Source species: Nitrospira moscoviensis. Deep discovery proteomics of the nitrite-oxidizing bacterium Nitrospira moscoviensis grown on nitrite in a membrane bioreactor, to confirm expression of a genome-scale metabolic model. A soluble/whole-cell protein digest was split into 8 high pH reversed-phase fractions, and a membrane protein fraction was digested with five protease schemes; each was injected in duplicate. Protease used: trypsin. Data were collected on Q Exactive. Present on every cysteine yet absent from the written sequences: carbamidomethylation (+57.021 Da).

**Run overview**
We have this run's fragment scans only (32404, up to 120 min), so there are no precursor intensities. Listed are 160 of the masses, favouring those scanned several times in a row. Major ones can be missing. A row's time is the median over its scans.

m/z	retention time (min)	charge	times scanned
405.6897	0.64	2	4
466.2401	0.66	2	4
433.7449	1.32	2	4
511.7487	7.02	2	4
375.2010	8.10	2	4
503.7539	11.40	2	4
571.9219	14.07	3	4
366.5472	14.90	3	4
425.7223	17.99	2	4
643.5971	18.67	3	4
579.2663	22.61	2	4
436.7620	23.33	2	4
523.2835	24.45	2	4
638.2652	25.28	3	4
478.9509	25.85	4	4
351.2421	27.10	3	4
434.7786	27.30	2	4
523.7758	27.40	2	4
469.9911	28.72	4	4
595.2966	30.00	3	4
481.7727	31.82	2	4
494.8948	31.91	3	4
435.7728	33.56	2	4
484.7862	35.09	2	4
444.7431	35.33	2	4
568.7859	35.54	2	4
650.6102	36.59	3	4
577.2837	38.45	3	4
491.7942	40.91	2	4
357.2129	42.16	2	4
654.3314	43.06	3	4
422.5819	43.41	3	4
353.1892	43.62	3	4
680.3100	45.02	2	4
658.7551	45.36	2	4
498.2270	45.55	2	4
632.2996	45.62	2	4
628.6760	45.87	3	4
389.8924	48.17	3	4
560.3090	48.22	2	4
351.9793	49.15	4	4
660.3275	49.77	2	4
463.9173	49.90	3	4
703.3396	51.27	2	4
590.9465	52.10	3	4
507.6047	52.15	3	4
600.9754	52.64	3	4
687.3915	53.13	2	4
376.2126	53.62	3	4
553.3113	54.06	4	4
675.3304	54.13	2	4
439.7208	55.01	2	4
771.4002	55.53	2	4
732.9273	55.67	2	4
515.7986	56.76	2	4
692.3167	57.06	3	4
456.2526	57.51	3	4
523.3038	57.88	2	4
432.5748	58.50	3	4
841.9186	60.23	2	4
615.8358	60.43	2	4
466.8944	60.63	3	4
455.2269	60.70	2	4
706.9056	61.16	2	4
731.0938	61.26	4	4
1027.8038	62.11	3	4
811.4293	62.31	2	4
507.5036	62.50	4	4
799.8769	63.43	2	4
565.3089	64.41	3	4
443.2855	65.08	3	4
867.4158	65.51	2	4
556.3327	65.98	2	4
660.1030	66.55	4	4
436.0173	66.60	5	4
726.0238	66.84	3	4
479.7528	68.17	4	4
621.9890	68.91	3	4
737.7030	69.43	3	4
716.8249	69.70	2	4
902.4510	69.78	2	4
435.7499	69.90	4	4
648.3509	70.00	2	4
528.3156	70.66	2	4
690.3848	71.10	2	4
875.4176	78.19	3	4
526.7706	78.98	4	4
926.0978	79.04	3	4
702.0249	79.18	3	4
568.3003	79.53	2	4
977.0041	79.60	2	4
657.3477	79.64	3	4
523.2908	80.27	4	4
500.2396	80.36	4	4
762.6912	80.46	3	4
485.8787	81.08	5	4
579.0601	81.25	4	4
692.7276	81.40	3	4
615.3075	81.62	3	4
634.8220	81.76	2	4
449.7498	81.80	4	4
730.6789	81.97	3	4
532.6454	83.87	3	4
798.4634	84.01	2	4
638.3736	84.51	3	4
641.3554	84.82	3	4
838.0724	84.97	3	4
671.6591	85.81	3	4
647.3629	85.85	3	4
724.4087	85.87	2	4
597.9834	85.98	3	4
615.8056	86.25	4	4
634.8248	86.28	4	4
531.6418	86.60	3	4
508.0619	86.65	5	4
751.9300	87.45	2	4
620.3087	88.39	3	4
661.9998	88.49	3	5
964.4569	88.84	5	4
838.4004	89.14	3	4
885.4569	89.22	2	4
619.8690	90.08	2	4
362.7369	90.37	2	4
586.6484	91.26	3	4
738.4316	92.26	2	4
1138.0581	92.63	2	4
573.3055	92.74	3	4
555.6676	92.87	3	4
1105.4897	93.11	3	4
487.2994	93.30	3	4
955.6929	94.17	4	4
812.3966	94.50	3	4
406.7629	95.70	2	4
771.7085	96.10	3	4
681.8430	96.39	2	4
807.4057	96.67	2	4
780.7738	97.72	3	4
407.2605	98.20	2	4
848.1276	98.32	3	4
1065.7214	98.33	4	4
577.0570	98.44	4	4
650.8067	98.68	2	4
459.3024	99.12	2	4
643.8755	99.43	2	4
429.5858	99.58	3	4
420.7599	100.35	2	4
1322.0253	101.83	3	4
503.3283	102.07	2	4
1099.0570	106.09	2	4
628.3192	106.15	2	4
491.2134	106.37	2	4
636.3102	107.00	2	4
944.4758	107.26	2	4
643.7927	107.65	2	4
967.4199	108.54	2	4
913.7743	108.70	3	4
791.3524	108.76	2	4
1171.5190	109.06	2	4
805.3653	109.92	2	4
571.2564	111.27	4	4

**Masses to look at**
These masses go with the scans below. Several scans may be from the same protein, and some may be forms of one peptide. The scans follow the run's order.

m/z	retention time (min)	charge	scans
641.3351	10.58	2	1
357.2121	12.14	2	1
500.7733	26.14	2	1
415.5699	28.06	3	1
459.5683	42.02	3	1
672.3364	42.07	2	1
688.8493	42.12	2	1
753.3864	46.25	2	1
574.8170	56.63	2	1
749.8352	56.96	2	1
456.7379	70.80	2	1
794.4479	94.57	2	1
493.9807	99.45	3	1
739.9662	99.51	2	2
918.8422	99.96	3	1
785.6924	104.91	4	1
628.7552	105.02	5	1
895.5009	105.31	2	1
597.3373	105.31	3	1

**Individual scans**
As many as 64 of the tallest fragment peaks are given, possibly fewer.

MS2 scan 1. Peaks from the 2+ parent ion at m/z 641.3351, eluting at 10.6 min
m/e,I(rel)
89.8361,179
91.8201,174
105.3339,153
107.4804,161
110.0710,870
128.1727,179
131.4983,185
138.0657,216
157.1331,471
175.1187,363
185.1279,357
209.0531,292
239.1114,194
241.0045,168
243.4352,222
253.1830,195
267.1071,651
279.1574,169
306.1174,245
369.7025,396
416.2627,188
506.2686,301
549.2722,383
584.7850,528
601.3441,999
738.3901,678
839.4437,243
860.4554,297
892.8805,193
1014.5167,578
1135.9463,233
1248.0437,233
Match: IAGNSTHGQLAGR (very strong, 99%)
Peak labels: y1+ 175.1187 | y4+ 416.2627 | y6+ 601.3441 | y7+ 738.3901 | y7++ 369.7025 | y8+ 839.4437 | y11++ 549.2722 | y12++ 584.7850 | b2+ 185.1279 | a2+ 157.1331 | int. TH 239.1114 | immonium H 110.0710

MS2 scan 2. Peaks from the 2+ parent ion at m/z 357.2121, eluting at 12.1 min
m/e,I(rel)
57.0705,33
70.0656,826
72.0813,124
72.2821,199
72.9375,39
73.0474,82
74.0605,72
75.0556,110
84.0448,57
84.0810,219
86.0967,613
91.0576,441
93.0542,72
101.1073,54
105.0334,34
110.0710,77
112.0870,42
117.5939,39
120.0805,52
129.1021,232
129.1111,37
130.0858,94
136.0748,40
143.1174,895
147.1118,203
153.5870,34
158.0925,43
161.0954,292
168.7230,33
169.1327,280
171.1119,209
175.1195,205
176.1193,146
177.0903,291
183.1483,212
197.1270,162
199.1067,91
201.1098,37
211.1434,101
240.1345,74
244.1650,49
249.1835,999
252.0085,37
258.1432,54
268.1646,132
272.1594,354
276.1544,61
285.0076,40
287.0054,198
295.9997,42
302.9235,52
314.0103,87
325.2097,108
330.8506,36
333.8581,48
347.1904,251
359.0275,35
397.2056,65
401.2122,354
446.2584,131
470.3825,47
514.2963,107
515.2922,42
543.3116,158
Match: GIPVAEK (very strong, 98%)
Peak labels: y1+ 147.1118 | y2+ 276.1544 | y3+ 347.1904 | y4+ 446.2584 | y5+ 543.3116 | y5++ 272.1594 | b2+ 171.1119 | b3+ 268.1646 | y1-H2O+ 129.1021 | y1-NH3+ 130.0858 | y2-H2O+ 258.1432 | a2+ 143.1174 | int. PVAE 397.2056 | immonium P 70.0656 | immonium V 72.0813 | immonium E-H2O 84.0448 | immonium K-NH3 84.0810 | immonium L/I 86.0967 | immonium K 101.1073

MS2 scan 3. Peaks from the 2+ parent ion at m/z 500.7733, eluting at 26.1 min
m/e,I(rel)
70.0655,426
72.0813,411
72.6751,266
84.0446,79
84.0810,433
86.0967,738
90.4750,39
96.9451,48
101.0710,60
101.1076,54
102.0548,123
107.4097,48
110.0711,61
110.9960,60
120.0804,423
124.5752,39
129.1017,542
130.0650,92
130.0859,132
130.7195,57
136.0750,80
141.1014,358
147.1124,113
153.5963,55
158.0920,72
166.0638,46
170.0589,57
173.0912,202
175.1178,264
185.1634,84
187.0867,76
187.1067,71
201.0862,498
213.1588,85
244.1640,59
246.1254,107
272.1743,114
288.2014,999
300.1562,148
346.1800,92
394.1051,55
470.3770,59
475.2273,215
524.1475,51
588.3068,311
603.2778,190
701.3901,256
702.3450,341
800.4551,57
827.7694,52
Match: AEVLLENGR (very strong, 99%)
Peak labels: y1+ 175.1178 | y3+ 346.1800 | y4+ 475.2273 | y5+ 588.3068 | y6+ 701.3901 | y7+ 800.4551 | b2+ 201.0862 | b3+ 300.1562 | y1-NH3+ 158.0920 | a2+ 173.0912 | immonium V 72.0813 | immonium E-H2O 84.0446 | immonium L/I 86.0967 | immonium E 102.0548

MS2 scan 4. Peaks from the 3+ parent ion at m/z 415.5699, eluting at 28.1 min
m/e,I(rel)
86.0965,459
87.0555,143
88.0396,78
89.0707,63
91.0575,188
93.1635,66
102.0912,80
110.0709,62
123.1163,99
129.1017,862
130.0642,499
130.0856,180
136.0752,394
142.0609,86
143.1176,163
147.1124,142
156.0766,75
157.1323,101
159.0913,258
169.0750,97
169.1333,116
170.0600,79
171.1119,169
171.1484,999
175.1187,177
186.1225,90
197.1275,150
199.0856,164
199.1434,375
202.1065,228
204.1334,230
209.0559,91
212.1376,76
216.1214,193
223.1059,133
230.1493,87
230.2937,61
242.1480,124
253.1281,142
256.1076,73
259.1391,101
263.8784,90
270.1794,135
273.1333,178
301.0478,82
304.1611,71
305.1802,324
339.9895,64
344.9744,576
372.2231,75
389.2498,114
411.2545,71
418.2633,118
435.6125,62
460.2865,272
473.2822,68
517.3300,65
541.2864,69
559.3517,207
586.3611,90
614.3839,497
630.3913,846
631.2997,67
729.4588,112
Match: NWTTKPVITGK (very strong, 99%)
Peak labels: y1+ 147.1124 | y2+ 204.1334 | y3+ 305.1802 | y4+ 418.2633 | y5+ 517.3300 | y6+ 614.3839 | y1-H2O+ 129.1017 | y1-NH3+ 130.0856 | y2-H2O+ 186.1225 | b10-NH3++ 541.2864 | a1+ 87.0555 | a2+ 273.1333 | int. PVIT 411.2545 | immonium L/I 86.0965 | immonium W 159.0913
Probably co-isolated: VVAVALTR, charge 2, m/z 414.77; its peaks: y1+ 175.1187 | b2+ 199.1434 | b3+ 270.1794 | y3+ 389.2498 | y4+ 460.2865 | y5+ 559.3517 | y6+ 630.3913 | y7+ 729.4588

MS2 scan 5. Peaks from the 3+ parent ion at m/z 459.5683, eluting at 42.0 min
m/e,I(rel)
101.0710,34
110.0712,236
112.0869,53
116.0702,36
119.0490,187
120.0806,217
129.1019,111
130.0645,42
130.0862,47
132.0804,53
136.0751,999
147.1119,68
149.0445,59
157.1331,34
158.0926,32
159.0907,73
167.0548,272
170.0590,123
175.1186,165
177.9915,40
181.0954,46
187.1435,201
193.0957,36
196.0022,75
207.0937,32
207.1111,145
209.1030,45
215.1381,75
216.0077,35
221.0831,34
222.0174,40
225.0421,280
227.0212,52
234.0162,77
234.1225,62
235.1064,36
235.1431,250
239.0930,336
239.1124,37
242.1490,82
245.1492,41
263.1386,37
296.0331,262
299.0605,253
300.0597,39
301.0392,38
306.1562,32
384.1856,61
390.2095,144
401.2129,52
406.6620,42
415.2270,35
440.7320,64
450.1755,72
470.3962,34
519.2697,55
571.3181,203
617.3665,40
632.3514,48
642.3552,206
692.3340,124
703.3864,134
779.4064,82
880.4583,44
Match: YVSFTHAGLPER (very strong, 99%)
Peak labels: y1+ 175.1186 | y3+ 401.2129 | y5+ 571.3181 | y6+ 642.3552 | y7+ 779.4064 | y7++ 390.2095 | y8+ 880.4583 | y8++ 440.7320 | b2+ 263.1386 | y1-NH3+ 158.0926 | y3-NH3+ 384.1856 | a2+ 235.1431 | int. AGL 242.1490 | immonium H 110.0712 | immonium R-NH3 112.0869 | immonium F 120.0806 | immonium Y 136.0751

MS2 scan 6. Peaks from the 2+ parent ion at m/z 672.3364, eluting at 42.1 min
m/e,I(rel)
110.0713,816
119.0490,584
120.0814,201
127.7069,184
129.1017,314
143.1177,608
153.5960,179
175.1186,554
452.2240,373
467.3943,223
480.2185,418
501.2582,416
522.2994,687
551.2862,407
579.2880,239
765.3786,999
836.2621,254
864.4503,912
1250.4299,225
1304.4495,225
Match: GLDGHVQDLYAR (strong, 90%)
Peak labels: y1+ 175.1186 | y4+ 522.2994 | y6+ 765.3786 | y7+ 864.4503 | y8++ 501.2582 | b5+ 480.2185 | b6+ 579.2880 | a2+ 143.1177 | a5+ 452.2240 | a6+ 551.2862 | immonium H 110.0713

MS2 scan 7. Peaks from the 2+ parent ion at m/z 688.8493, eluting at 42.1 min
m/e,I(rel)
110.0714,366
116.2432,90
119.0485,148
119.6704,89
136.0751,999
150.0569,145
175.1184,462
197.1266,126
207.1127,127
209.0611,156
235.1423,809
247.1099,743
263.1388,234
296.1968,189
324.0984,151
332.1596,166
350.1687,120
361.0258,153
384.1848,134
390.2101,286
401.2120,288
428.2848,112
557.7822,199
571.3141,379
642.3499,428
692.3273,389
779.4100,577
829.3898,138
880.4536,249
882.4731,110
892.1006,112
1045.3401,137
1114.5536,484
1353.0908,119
The same neutral mass as scan 5, at another charge and at about the same time. Recurring here: scan 5's b2+, y1+, y3+, y5+, y6+, y7+, y7++ and y8+.
Match: YVSFTHAGLPER (very strong, 99%)
Peak labels: y1+ 175.1184 | y3+ 401.2120 | y5+ 571.3141 | y6+ 642.3499 | y7+ 779.4100 | y7++ 390.2101 | y8+ 880.4536 | y10+ 1114.5536 | y10++ 557.7822 | b2+ 263.1388 | b3+ 350.1687 | y3-NH3+ 384.1848 | b3-H2O+ 332.1596 | a2+ 235.1423 | immonium H 110.0714 | immonium Y 136.0751

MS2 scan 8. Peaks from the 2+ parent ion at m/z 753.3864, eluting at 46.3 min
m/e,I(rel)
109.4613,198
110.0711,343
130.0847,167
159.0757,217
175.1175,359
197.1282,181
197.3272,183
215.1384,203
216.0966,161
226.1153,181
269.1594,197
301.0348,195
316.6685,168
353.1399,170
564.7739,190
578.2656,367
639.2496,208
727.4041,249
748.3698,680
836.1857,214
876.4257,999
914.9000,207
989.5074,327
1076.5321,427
Match: LTNTSIQGISGQMR (very strong, 99%)
Peak labels: y1+ 175.1175 | y5+ 578.2656 | y7+ 748.3698 | y8+ 876.4257 | y9+ 989.5074 | y10+ 1076.5321 | b2+ 215.1384 | b2-H2O+ 197.1282 | int. TN 216.0966

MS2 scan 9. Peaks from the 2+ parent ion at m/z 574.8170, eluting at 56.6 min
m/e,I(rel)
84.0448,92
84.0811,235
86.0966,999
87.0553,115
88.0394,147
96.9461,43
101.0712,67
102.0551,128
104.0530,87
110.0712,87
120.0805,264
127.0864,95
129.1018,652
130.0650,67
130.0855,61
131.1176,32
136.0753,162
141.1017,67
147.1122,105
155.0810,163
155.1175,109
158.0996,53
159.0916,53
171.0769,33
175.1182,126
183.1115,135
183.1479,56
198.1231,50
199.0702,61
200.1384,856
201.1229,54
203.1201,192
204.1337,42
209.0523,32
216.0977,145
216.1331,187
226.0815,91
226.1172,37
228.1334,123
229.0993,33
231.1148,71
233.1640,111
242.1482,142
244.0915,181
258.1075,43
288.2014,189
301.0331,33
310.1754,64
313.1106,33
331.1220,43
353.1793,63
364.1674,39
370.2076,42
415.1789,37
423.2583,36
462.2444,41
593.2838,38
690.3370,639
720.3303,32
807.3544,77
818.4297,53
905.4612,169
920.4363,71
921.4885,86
Match: NIEGALQLYK (strong, 90%)
Peak labels: y1+ 147.1122 | y2+ 310.1754 | y3+ 423.2583 | b2+ 228.1334 | y1-H2O+ 129.1018 | y1-NH3+ 130.0855 | a1+ 87.0553 | a2+ 200.1384 | int. GAL 242.1482 | int. EGA 258.1075 | int. GALQ 370.2076 | immonium E-H2O 84.0448 | immonium K-NH3 84.0811 | immonium L/I 86.0966 | immonium Q 101.0712 | immonium E 102.0551 | immonium Y 136.0753

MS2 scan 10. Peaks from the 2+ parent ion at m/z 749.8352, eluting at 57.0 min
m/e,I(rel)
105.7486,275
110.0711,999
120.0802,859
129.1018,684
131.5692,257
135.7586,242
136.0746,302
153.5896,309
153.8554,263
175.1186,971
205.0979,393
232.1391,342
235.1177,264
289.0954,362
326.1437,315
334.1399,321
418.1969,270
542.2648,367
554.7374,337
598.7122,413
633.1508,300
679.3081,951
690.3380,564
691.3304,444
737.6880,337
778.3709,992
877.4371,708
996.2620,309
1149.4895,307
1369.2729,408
Match: FGECQVVNFGEGR (very strong, 99%)
Peak labels: y1+ 175.1186 | y2+ 232.1391 | y4+ 418.1969 | y6+ 679.3081 | y7+ 778.3709 | y8+ 877.4371 | b2+ 205.0979 | b3+ 334.1399 | int. CQ 289.0954 | immonium F 120.0802

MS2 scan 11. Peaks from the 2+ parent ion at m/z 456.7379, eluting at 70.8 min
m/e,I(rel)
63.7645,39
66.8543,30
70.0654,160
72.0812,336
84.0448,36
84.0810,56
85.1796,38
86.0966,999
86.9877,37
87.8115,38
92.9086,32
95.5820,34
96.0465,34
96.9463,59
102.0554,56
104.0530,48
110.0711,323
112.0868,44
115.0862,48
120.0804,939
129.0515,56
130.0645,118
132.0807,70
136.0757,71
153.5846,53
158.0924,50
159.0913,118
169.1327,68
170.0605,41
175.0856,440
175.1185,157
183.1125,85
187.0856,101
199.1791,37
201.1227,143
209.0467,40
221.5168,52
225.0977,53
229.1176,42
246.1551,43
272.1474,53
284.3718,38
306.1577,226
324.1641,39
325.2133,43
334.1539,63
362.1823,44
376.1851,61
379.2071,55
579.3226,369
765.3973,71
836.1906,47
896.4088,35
Match: FWSLGFR (very strong, 98%)
Peak labels: y1+ 175.1185 | y3+ 379.2071 | y5+ 579.3226 | y6+ 765.3973 | b2+ 334.1539 | y1-NH3+ 158.0924 | y3-NH3+ 362.1823 | a2+ 306.1577 | int. SL-H2O 183.1125 | int. SL 201.1227 | immonium L/I 86.0966 | immonium R-NH3 112.0868 | immonium F 120.0804 | immonium W 159.0913

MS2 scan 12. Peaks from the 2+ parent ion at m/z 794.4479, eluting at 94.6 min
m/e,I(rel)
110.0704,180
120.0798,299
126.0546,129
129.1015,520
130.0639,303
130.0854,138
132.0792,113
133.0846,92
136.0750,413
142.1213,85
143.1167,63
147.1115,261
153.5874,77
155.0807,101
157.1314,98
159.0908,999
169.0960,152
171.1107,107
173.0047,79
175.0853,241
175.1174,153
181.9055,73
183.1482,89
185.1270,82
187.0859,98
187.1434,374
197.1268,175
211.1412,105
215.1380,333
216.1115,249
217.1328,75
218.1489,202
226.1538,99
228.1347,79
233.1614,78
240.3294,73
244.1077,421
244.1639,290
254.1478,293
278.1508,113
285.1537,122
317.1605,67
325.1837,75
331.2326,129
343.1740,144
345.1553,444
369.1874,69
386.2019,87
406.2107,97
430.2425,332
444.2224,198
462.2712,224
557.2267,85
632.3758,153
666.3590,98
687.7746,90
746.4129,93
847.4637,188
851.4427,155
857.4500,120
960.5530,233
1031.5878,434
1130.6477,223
Match: ITGWVALTNGLMLAK (very strong, 99%)
Peak labels: y1+ 147.1115 | y2+ 218.1489 | y3+ 331.2326 | y4+ 462.2712 | y6+ 632.3758 | y7+ 746.4129 | y8+ 847.4637 | y9+ 960.5530 | y10+ 1031.5878 | y11+ 1130.6477 | b2+ 215.1380 | y1-H2O+ 129.1015 | y1-NH3+ 130.0854 | b2-H2O+ 197.1268 | b3-H2O+ 254.1478 | a2+ 187.1434 | a3+ 244.1639 | int. VA-CO 143.1167 | int. AL-CO 157.1314 | int. VA 171.1107 | int. AL 185.1270 | int. GW-CO 216.1115 | int. GW 244.1077 | int. NGL 285.1537 | int. GWV 343.1740 | int. TGW 345.1553 | int. LTNG 386.2019 | int. TGWV 444.2224 | immonium W 159.0908

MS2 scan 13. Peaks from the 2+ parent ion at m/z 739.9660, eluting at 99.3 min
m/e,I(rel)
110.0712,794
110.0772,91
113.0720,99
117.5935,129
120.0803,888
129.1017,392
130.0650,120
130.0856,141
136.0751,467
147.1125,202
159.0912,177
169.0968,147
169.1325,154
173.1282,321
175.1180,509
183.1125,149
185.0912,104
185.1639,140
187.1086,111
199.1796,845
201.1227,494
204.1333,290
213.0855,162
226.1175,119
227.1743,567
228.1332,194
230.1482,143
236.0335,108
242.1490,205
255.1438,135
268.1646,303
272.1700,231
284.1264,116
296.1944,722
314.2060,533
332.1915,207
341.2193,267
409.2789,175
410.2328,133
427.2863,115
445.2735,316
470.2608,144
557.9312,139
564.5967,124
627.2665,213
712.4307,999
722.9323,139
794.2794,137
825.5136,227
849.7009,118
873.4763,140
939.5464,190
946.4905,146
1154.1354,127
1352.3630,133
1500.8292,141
Match: IISLLNLPAVLQGK (very strong, 99%)
Peak labels: y1+ 147.1125 | y2+ 204.1333 | y3+ 332.1915 | y4+ 445.2735 | y7+ 712.4307 | y8+ 825.5136 | b2+ 227.1743 | b3+ 314.2060 | b4+ 427.2863 | y1-H2O+ 129.1017 | y1-NH3+ 130.0856 | y2-NH3+ 187.1086 | b3-H2O+ 296.1944 | b4-H2O+ 409.2789 | a2+ 199.1796 | int. PAV 268.1646 | int. LLN 341.2193

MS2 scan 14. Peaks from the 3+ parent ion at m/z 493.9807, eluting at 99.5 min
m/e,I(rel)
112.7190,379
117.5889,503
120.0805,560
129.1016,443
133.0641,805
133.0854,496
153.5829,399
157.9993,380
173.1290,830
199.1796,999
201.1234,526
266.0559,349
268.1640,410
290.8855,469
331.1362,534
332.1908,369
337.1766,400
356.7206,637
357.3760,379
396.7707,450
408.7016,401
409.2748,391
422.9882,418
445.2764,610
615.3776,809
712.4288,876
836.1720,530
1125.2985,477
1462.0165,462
Match: IISLLNLPAVLQGK selected as M+1 (strong, 90%)
Peak labels: y3+ 332.1908 | y4+ 445.2764 | y6+ 615.3776 | y7+ 712.4288 | y7++ 356.7206 | y1-H2O+ 129.1016 | b4-H2O+ 409.2748 | a2+ 199.1796 | int. PAV 268.1640

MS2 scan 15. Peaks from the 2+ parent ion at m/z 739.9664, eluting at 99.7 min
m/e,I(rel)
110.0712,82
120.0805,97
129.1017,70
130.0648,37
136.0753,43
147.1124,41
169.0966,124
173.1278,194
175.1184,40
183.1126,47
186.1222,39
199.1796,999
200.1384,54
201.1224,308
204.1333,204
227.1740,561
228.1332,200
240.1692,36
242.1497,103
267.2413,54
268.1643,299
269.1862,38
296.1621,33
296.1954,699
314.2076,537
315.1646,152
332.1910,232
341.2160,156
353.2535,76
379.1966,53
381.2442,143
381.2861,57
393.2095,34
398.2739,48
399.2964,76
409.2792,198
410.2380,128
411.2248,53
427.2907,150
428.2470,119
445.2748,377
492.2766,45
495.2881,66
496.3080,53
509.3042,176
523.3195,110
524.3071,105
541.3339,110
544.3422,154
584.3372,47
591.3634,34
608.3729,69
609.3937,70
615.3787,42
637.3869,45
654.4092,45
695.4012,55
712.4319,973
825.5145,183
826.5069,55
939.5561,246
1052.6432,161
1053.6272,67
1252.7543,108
The same precursor as scan 13 and at about the same time. Recurring here: that scan's b3+, b4+, y1+, y2+, y3+, y4+, y7+ and y8+.
Match: IISLLNLPAVLQGK (very strong, 99%)
Peak labels: y1+ 147.1124 | y2+ 204.1333 | y3+ 332.1910 | y4+ 445.2748 | y5+ 544.3422 | y6+ 615.3787 | y7+ 712.4319 | y8+ 825.5145 | y9+ 939.5561 | y10+ 1052.6432 | y12+ 1252.7543 | b2+ 227.1740 | b3+ 314.2076 | b4+ 427.2907 | b6+ 654.4092 | y1-H2O+ 129.1017 | y2-H2O+ 186.1222 | y3-NH3+ 315.1646 | y4-NH3+ 428.2470 | y7-NH3+ 695.4012 | b3-H2O+ 296.1954 | b4-H2O+ 409.2792 | b6-NH3+ 637.3869 | a2+ 199.1796 | a4+ 399.2964 | int. PA 169.0966 | int. IS-CO 173.1278 | int. IS-H2O 183.1126 | int. LN-CO 200.1384 | int. IS 201.1224 | int. LN 228.1332 | int. LQ 242.1497 | int. PAV 268.1643 | int. LLN 341.2160 | int. PAVLQ 509.3042

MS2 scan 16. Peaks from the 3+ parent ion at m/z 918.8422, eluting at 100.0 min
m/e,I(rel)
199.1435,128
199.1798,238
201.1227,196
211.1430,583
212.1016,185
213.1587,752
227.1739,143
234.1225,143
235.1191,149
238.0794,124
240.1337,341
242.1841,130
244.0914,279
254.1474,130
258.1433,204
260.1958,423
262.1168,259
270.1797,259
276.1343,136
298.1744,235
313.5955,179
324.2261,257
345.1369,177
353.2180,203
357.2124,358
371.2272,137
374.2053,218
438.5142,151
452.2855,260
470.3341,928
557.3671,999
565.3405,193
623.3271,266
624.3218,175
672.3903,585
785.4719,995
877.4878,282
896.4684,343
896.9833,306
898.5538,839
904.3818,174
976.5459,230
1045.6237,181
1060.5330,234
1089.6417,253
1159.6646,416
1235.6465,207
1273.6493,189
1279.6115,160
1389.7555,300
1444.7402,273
Match: IVGTVVVHNGLFQTENFIIDSPILK selected as M+1 (very strong, 98%)
Peak labels: y2+ 260.1958 | y4+ 470.3341 | y5+ 557.3671 | y6+ 672.3903 | y7+ 785.4719 | y8+ 898.5538 | y9+ 1045.6237 | y10+ 1159.6646 | y12+ 1389.7555 | b2+ 213.1587 | b3+ 270.1797 | b4+ 371.2272 | b10+ 976.5459 | b11+ 1089.6417 | b4-H2O+ 353.2180 | b5-H2O+ 452.2855 | a3+ 242.1841 | int. VV 199.1435 | int. II-CO 199.1798 | int. TV 201.1227 | int. PI 211.1430 | int. II 227.1739 | int. NF-CO 234.1225 | int. VGT-H2O 240.1337 | int. EN 244.0914 | int. VGT 258.1433 | int. NF 262.1168 | int. FQ 276.1343 | int. SPI 298.1744 | int. PIL 324.2261 | int. TEN 345.1369 | int. VGTV 357.2124

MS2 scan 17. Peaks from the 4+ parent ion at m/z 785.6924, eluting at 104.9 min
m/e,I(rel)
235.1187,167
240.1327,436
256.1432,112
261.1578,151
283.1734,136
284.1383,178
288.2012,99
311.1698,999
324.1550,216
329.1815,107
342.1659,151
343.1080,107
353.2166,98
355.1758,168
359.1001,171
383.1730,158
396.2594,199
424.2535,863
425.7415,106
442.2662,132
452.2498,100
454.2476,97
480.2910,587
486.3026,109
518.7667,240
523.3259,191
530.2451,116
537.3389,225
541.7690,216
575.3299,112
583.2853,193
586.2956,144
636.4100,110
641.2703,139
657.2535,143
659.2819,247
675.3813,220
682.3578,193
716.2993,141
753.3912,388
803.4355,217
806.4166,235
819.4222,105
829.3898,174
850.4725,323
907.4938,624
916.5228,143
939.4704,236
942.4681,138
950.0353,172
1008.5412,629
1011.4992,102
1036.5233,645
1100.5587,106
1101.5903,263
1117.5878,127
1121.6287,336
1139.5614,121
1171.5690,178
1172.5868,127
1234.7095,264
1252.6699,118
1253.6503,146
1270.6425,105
Match: LVPAAAIPPGMFEGLLSAAVLLTGPTATPHVK (strong, 90%)
Peak labels: y4+ 480.2910 | y8+ 850.4725 | y8++ 425.7415 | y9+ 907.4938 | y9++ 454.2476 | y10+ 1008.5412 | y11+ 1121.6287 | y12+ 1234.7095 | y25++ 1252.6699 | b6+ 523.3259 | b7+ 636.4100 | int. PAA 240.1327 | int. PAAA 311.1698 | int. SAAV 329.1815 | int. AAIP 353.2166 | int. PPGM 383.1730 | int. PAAAI 424.2535 | int. PPGMFE 659.2819

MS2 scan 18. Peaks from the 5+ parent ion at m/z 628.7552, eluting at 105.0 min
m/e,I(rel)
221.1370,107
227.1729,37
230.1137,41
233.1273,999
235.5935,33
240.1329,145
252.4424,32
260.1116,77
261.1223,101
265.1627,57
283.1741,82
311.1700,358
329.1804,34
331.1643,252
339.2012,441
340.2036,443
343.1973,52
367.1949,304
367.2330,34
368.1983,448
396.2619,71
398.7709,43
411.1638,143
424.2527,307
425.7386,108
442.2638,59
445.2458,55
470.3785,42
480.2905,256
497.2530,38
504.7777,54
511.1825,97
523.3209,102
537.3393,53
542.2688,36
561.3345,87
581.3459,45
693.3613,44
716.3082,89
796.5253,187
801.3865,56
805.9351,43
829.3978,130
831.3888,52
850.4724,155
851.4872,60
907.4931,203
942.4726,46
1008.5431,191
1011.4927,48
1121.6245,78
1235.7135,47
Same neutral mass as scan 17, in a different charge state and at about the same time. Recurring here: that scan's b6+, y4+, y8+, y8++, y9+, y10+ and y11+.
Match: LVPAAAIPPGMFEGLLSAAVLLTGPTATPHVK (weak, 60%)
Peak labels: y4+ 480.2905 | y8+ 850.4724 | y8++ 425.7386 | y9+ 907.4931 | y10+ 1008.5431 | y10++ 504.7777 | y11+ 1121.6245 | b6+ 523.3209 | y9-H2O++ 445.2458

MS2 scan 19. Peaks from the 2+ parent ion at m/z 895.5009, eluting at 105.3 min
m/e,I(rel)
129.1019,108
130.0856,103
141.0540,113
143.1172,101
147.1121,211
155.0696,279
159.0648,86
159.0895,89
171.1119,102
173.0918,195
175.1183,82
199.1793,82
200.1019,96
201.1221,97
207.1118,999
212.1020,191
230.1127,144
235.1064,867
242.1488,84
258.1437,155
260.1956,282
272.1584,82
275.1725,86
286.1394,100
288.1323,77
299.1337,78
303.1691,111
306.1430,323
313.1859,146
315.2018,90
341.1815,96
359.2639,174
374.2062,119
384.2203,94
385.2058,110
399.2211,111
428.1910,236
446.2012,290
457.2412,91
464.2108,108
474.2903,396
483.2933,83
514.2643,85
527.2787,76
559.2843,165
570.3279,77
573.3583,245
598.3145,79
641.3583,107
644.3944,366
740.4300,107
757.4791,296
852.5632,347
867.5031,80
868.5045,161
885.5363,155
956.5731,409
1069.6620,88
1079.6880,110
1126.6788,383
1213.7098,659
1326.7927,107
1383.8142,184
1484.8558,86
Match: SFATGLSGLAQLAVDVLK (very strong, 99%)
Peak labels: y1+ 147.1121 | y2+ 260.1956 | y3+ 359.2639 | y4+ 474.2903 | y5+ 573.3583 | y6+ 644.3944 | y7+ 757.4791 | y8+ 885.5363 | y9+ 956.5731 | y10+ 1069.6620 | y11+ 1126.6788 | y12+ 1213.7098 | y13+ 1326.7927 | y14+ 1383.8142 | y15+ 1484.8558 | b2+ 235.1064 | b3+ 306.1430 | b5+ 464.2108 | y1-H2O+ 129.1019 | y1-NH3+ 130.0856 | y8-NH3+ 868.5045 | b3-H2O+ 288.1323 | b5-H2O+ 446.2012 | b6-H2O+ 559.2843 | a2+ 207.1118 | int. GL-CO 143.1172 | int. GL 171.1119 | int. AT 173.0918 | int. AQ 200.1019 | int. LS 201.1221 | int. ATG-H2O 212.1020 | int. ATG 230.1127 | int. QL 242.1488 | int. GLS 258.1437 | int. TGL 272.1584 | int. AVD 286.1394 | int. LAQ 313.1859 | int. AQLA 384.2203 | int. AVDV 385.2058 | int. LAVD 399.2211

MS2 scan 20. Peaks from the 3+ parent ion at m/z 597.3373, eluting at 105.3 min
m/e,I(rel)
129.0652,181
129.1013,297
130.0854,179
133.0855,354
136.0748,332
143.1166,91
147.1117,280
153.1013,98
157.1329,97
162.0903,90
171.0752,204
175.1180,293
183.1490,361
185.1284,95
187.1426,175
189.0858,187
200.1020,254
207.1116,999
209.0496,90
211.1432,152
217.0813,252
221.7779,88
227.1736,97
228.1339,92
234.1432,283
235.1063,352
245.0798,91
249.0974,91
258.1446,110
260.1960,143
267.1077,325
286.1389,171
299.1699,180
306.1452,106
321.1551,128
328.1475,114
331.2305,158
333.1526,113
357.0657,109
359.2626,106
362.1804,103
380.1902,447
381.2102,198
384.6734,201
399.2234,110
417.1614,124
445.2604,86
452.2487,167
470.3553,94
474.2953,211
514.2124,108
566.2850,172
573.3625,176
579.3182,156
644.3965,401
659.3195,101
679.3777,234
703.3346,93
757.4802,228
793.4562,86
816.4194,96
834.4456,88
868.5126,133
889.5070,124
Same neutral mass as scan 19, in a different charge state and at about the same time. Shared peaks include that scan's b3+, y1+, y2+, y3+, y4+, y5+, y6+ and y7+.
Match: SFATGLSGLAQLAVDVLK (very strong, 99%)
Peak labels: y1+ 147.1117 | y2+ 260.1960 | y3+ 359.2626 | y4+ 474.2953 | y5+ 573.3625 | y6+ 644.3965 | y7+ 757.4802 | b2+ 235.1063 | b3+ 306.1452 | b9+ 834.4456 | y1-H2O+ 129.1013 | y1-NH3+ 130.0854 | y8-NH3+ 868.5126 | b8-H2O+ 703.3346 | b9-H2O+ 816.4194 | a2+ 207.1116 | int. GLS 258.1446 | int. AVD 286.1389 | int. LAVD 399.2234

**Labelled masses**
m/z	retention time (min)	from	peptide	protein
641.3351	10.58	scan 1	IAGNSTHGQLAGR	YhdP central domain-containing protein (A0A0K2GFA7)
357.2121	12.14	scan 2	GIPVAEK	Uncharacterized protein (A0A0K2G984)
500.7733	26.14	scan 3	AEVLLENGR	YhdP central domain-containing protein (A0A0K2GFA7)
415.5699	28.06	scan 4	NWTTKPVITGK	YhdP central domain-containing protein (A0A0K2GFA7)
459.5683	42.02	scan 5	YVSFTHAGLPER	YhdP central domain-containing protein (A0A0K2GFA7)
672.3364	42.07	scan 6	GLDGHVQDLYAR	YhdP central domain-containing protein (A0A0K2GFA7)
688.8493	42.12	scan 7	YVSFTHAGLPER	YhdP central domain-containing protein (A0A0K2GFA7)
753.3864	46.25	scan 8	LTNTSIQGISGQMR	YhdP central domain-containing protein (A0A0K2GFA7)
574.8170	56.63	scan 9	NIEGALQLYK	gspG
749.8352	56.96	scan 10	FGECQVVNFGEGR	S-adenosylmethionine decarboxylase (A0A0K2G7S7)
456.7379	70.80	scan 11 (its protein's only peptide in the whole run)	FWSLGFR	Uncharacterized protein (A0A0K2GBH2) (rests on one peptide)
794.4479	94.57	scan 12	ITGWVALTNGLMLAK	YhdP central domain-containing protein (A0A0K2GFA7)
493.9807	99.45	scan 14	IISLLNLPAVLQGK selected as M+1	YhdP central domain-containing protein (A0A0K2GFA7)
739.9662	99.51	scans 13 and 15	IISLLNLPAVLQGK	YhdP central domain-containing protein (A0A0K2GFA7)
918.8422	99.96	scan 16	IVGTVVVHNGLFQTENFIIDSPILK selected as M+1	YhdP central domain-containing protein (A0A0K2GFA7)
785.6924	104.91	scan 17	LVPAAAIPPGMFEGLLSAAVLLTGPTATPHVK	YhdP central domain-containing protein (A0A0K2GFA7)
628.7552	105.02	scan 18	LVPAAAIPPGMFEGLLSAAVLLTGPTATPHVK (uncertain)	YhdP central domain-containing protein (A0A0K2GFA7), if the peptide is right
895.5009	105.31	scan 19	SFATGLSGLAQLAVDVLK	YhdP central domain-containing protein (A0A0K2GFA7)
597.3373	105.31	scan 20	SFATGLSGLAQLAVDVLK	YhdP central domain-containing protein (A0A0K2GFA7)

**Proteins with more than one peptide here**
- Scans 1, 3, 4, 5, 6, 7, 8, 12, 13, 14, 15, 16, 17, 19 and 20: 11 peptides of YhdP central domain-containing protein (NITMOv2_3250, A0A0K2GFA7). These scans cover residues 505-516, 576-607, 719-745, 775-785, 853-865, 895-908, 931-939, 951-964, 977-1001 and 1071-1088 of its 1119 residues. Scan 18 may belong here too.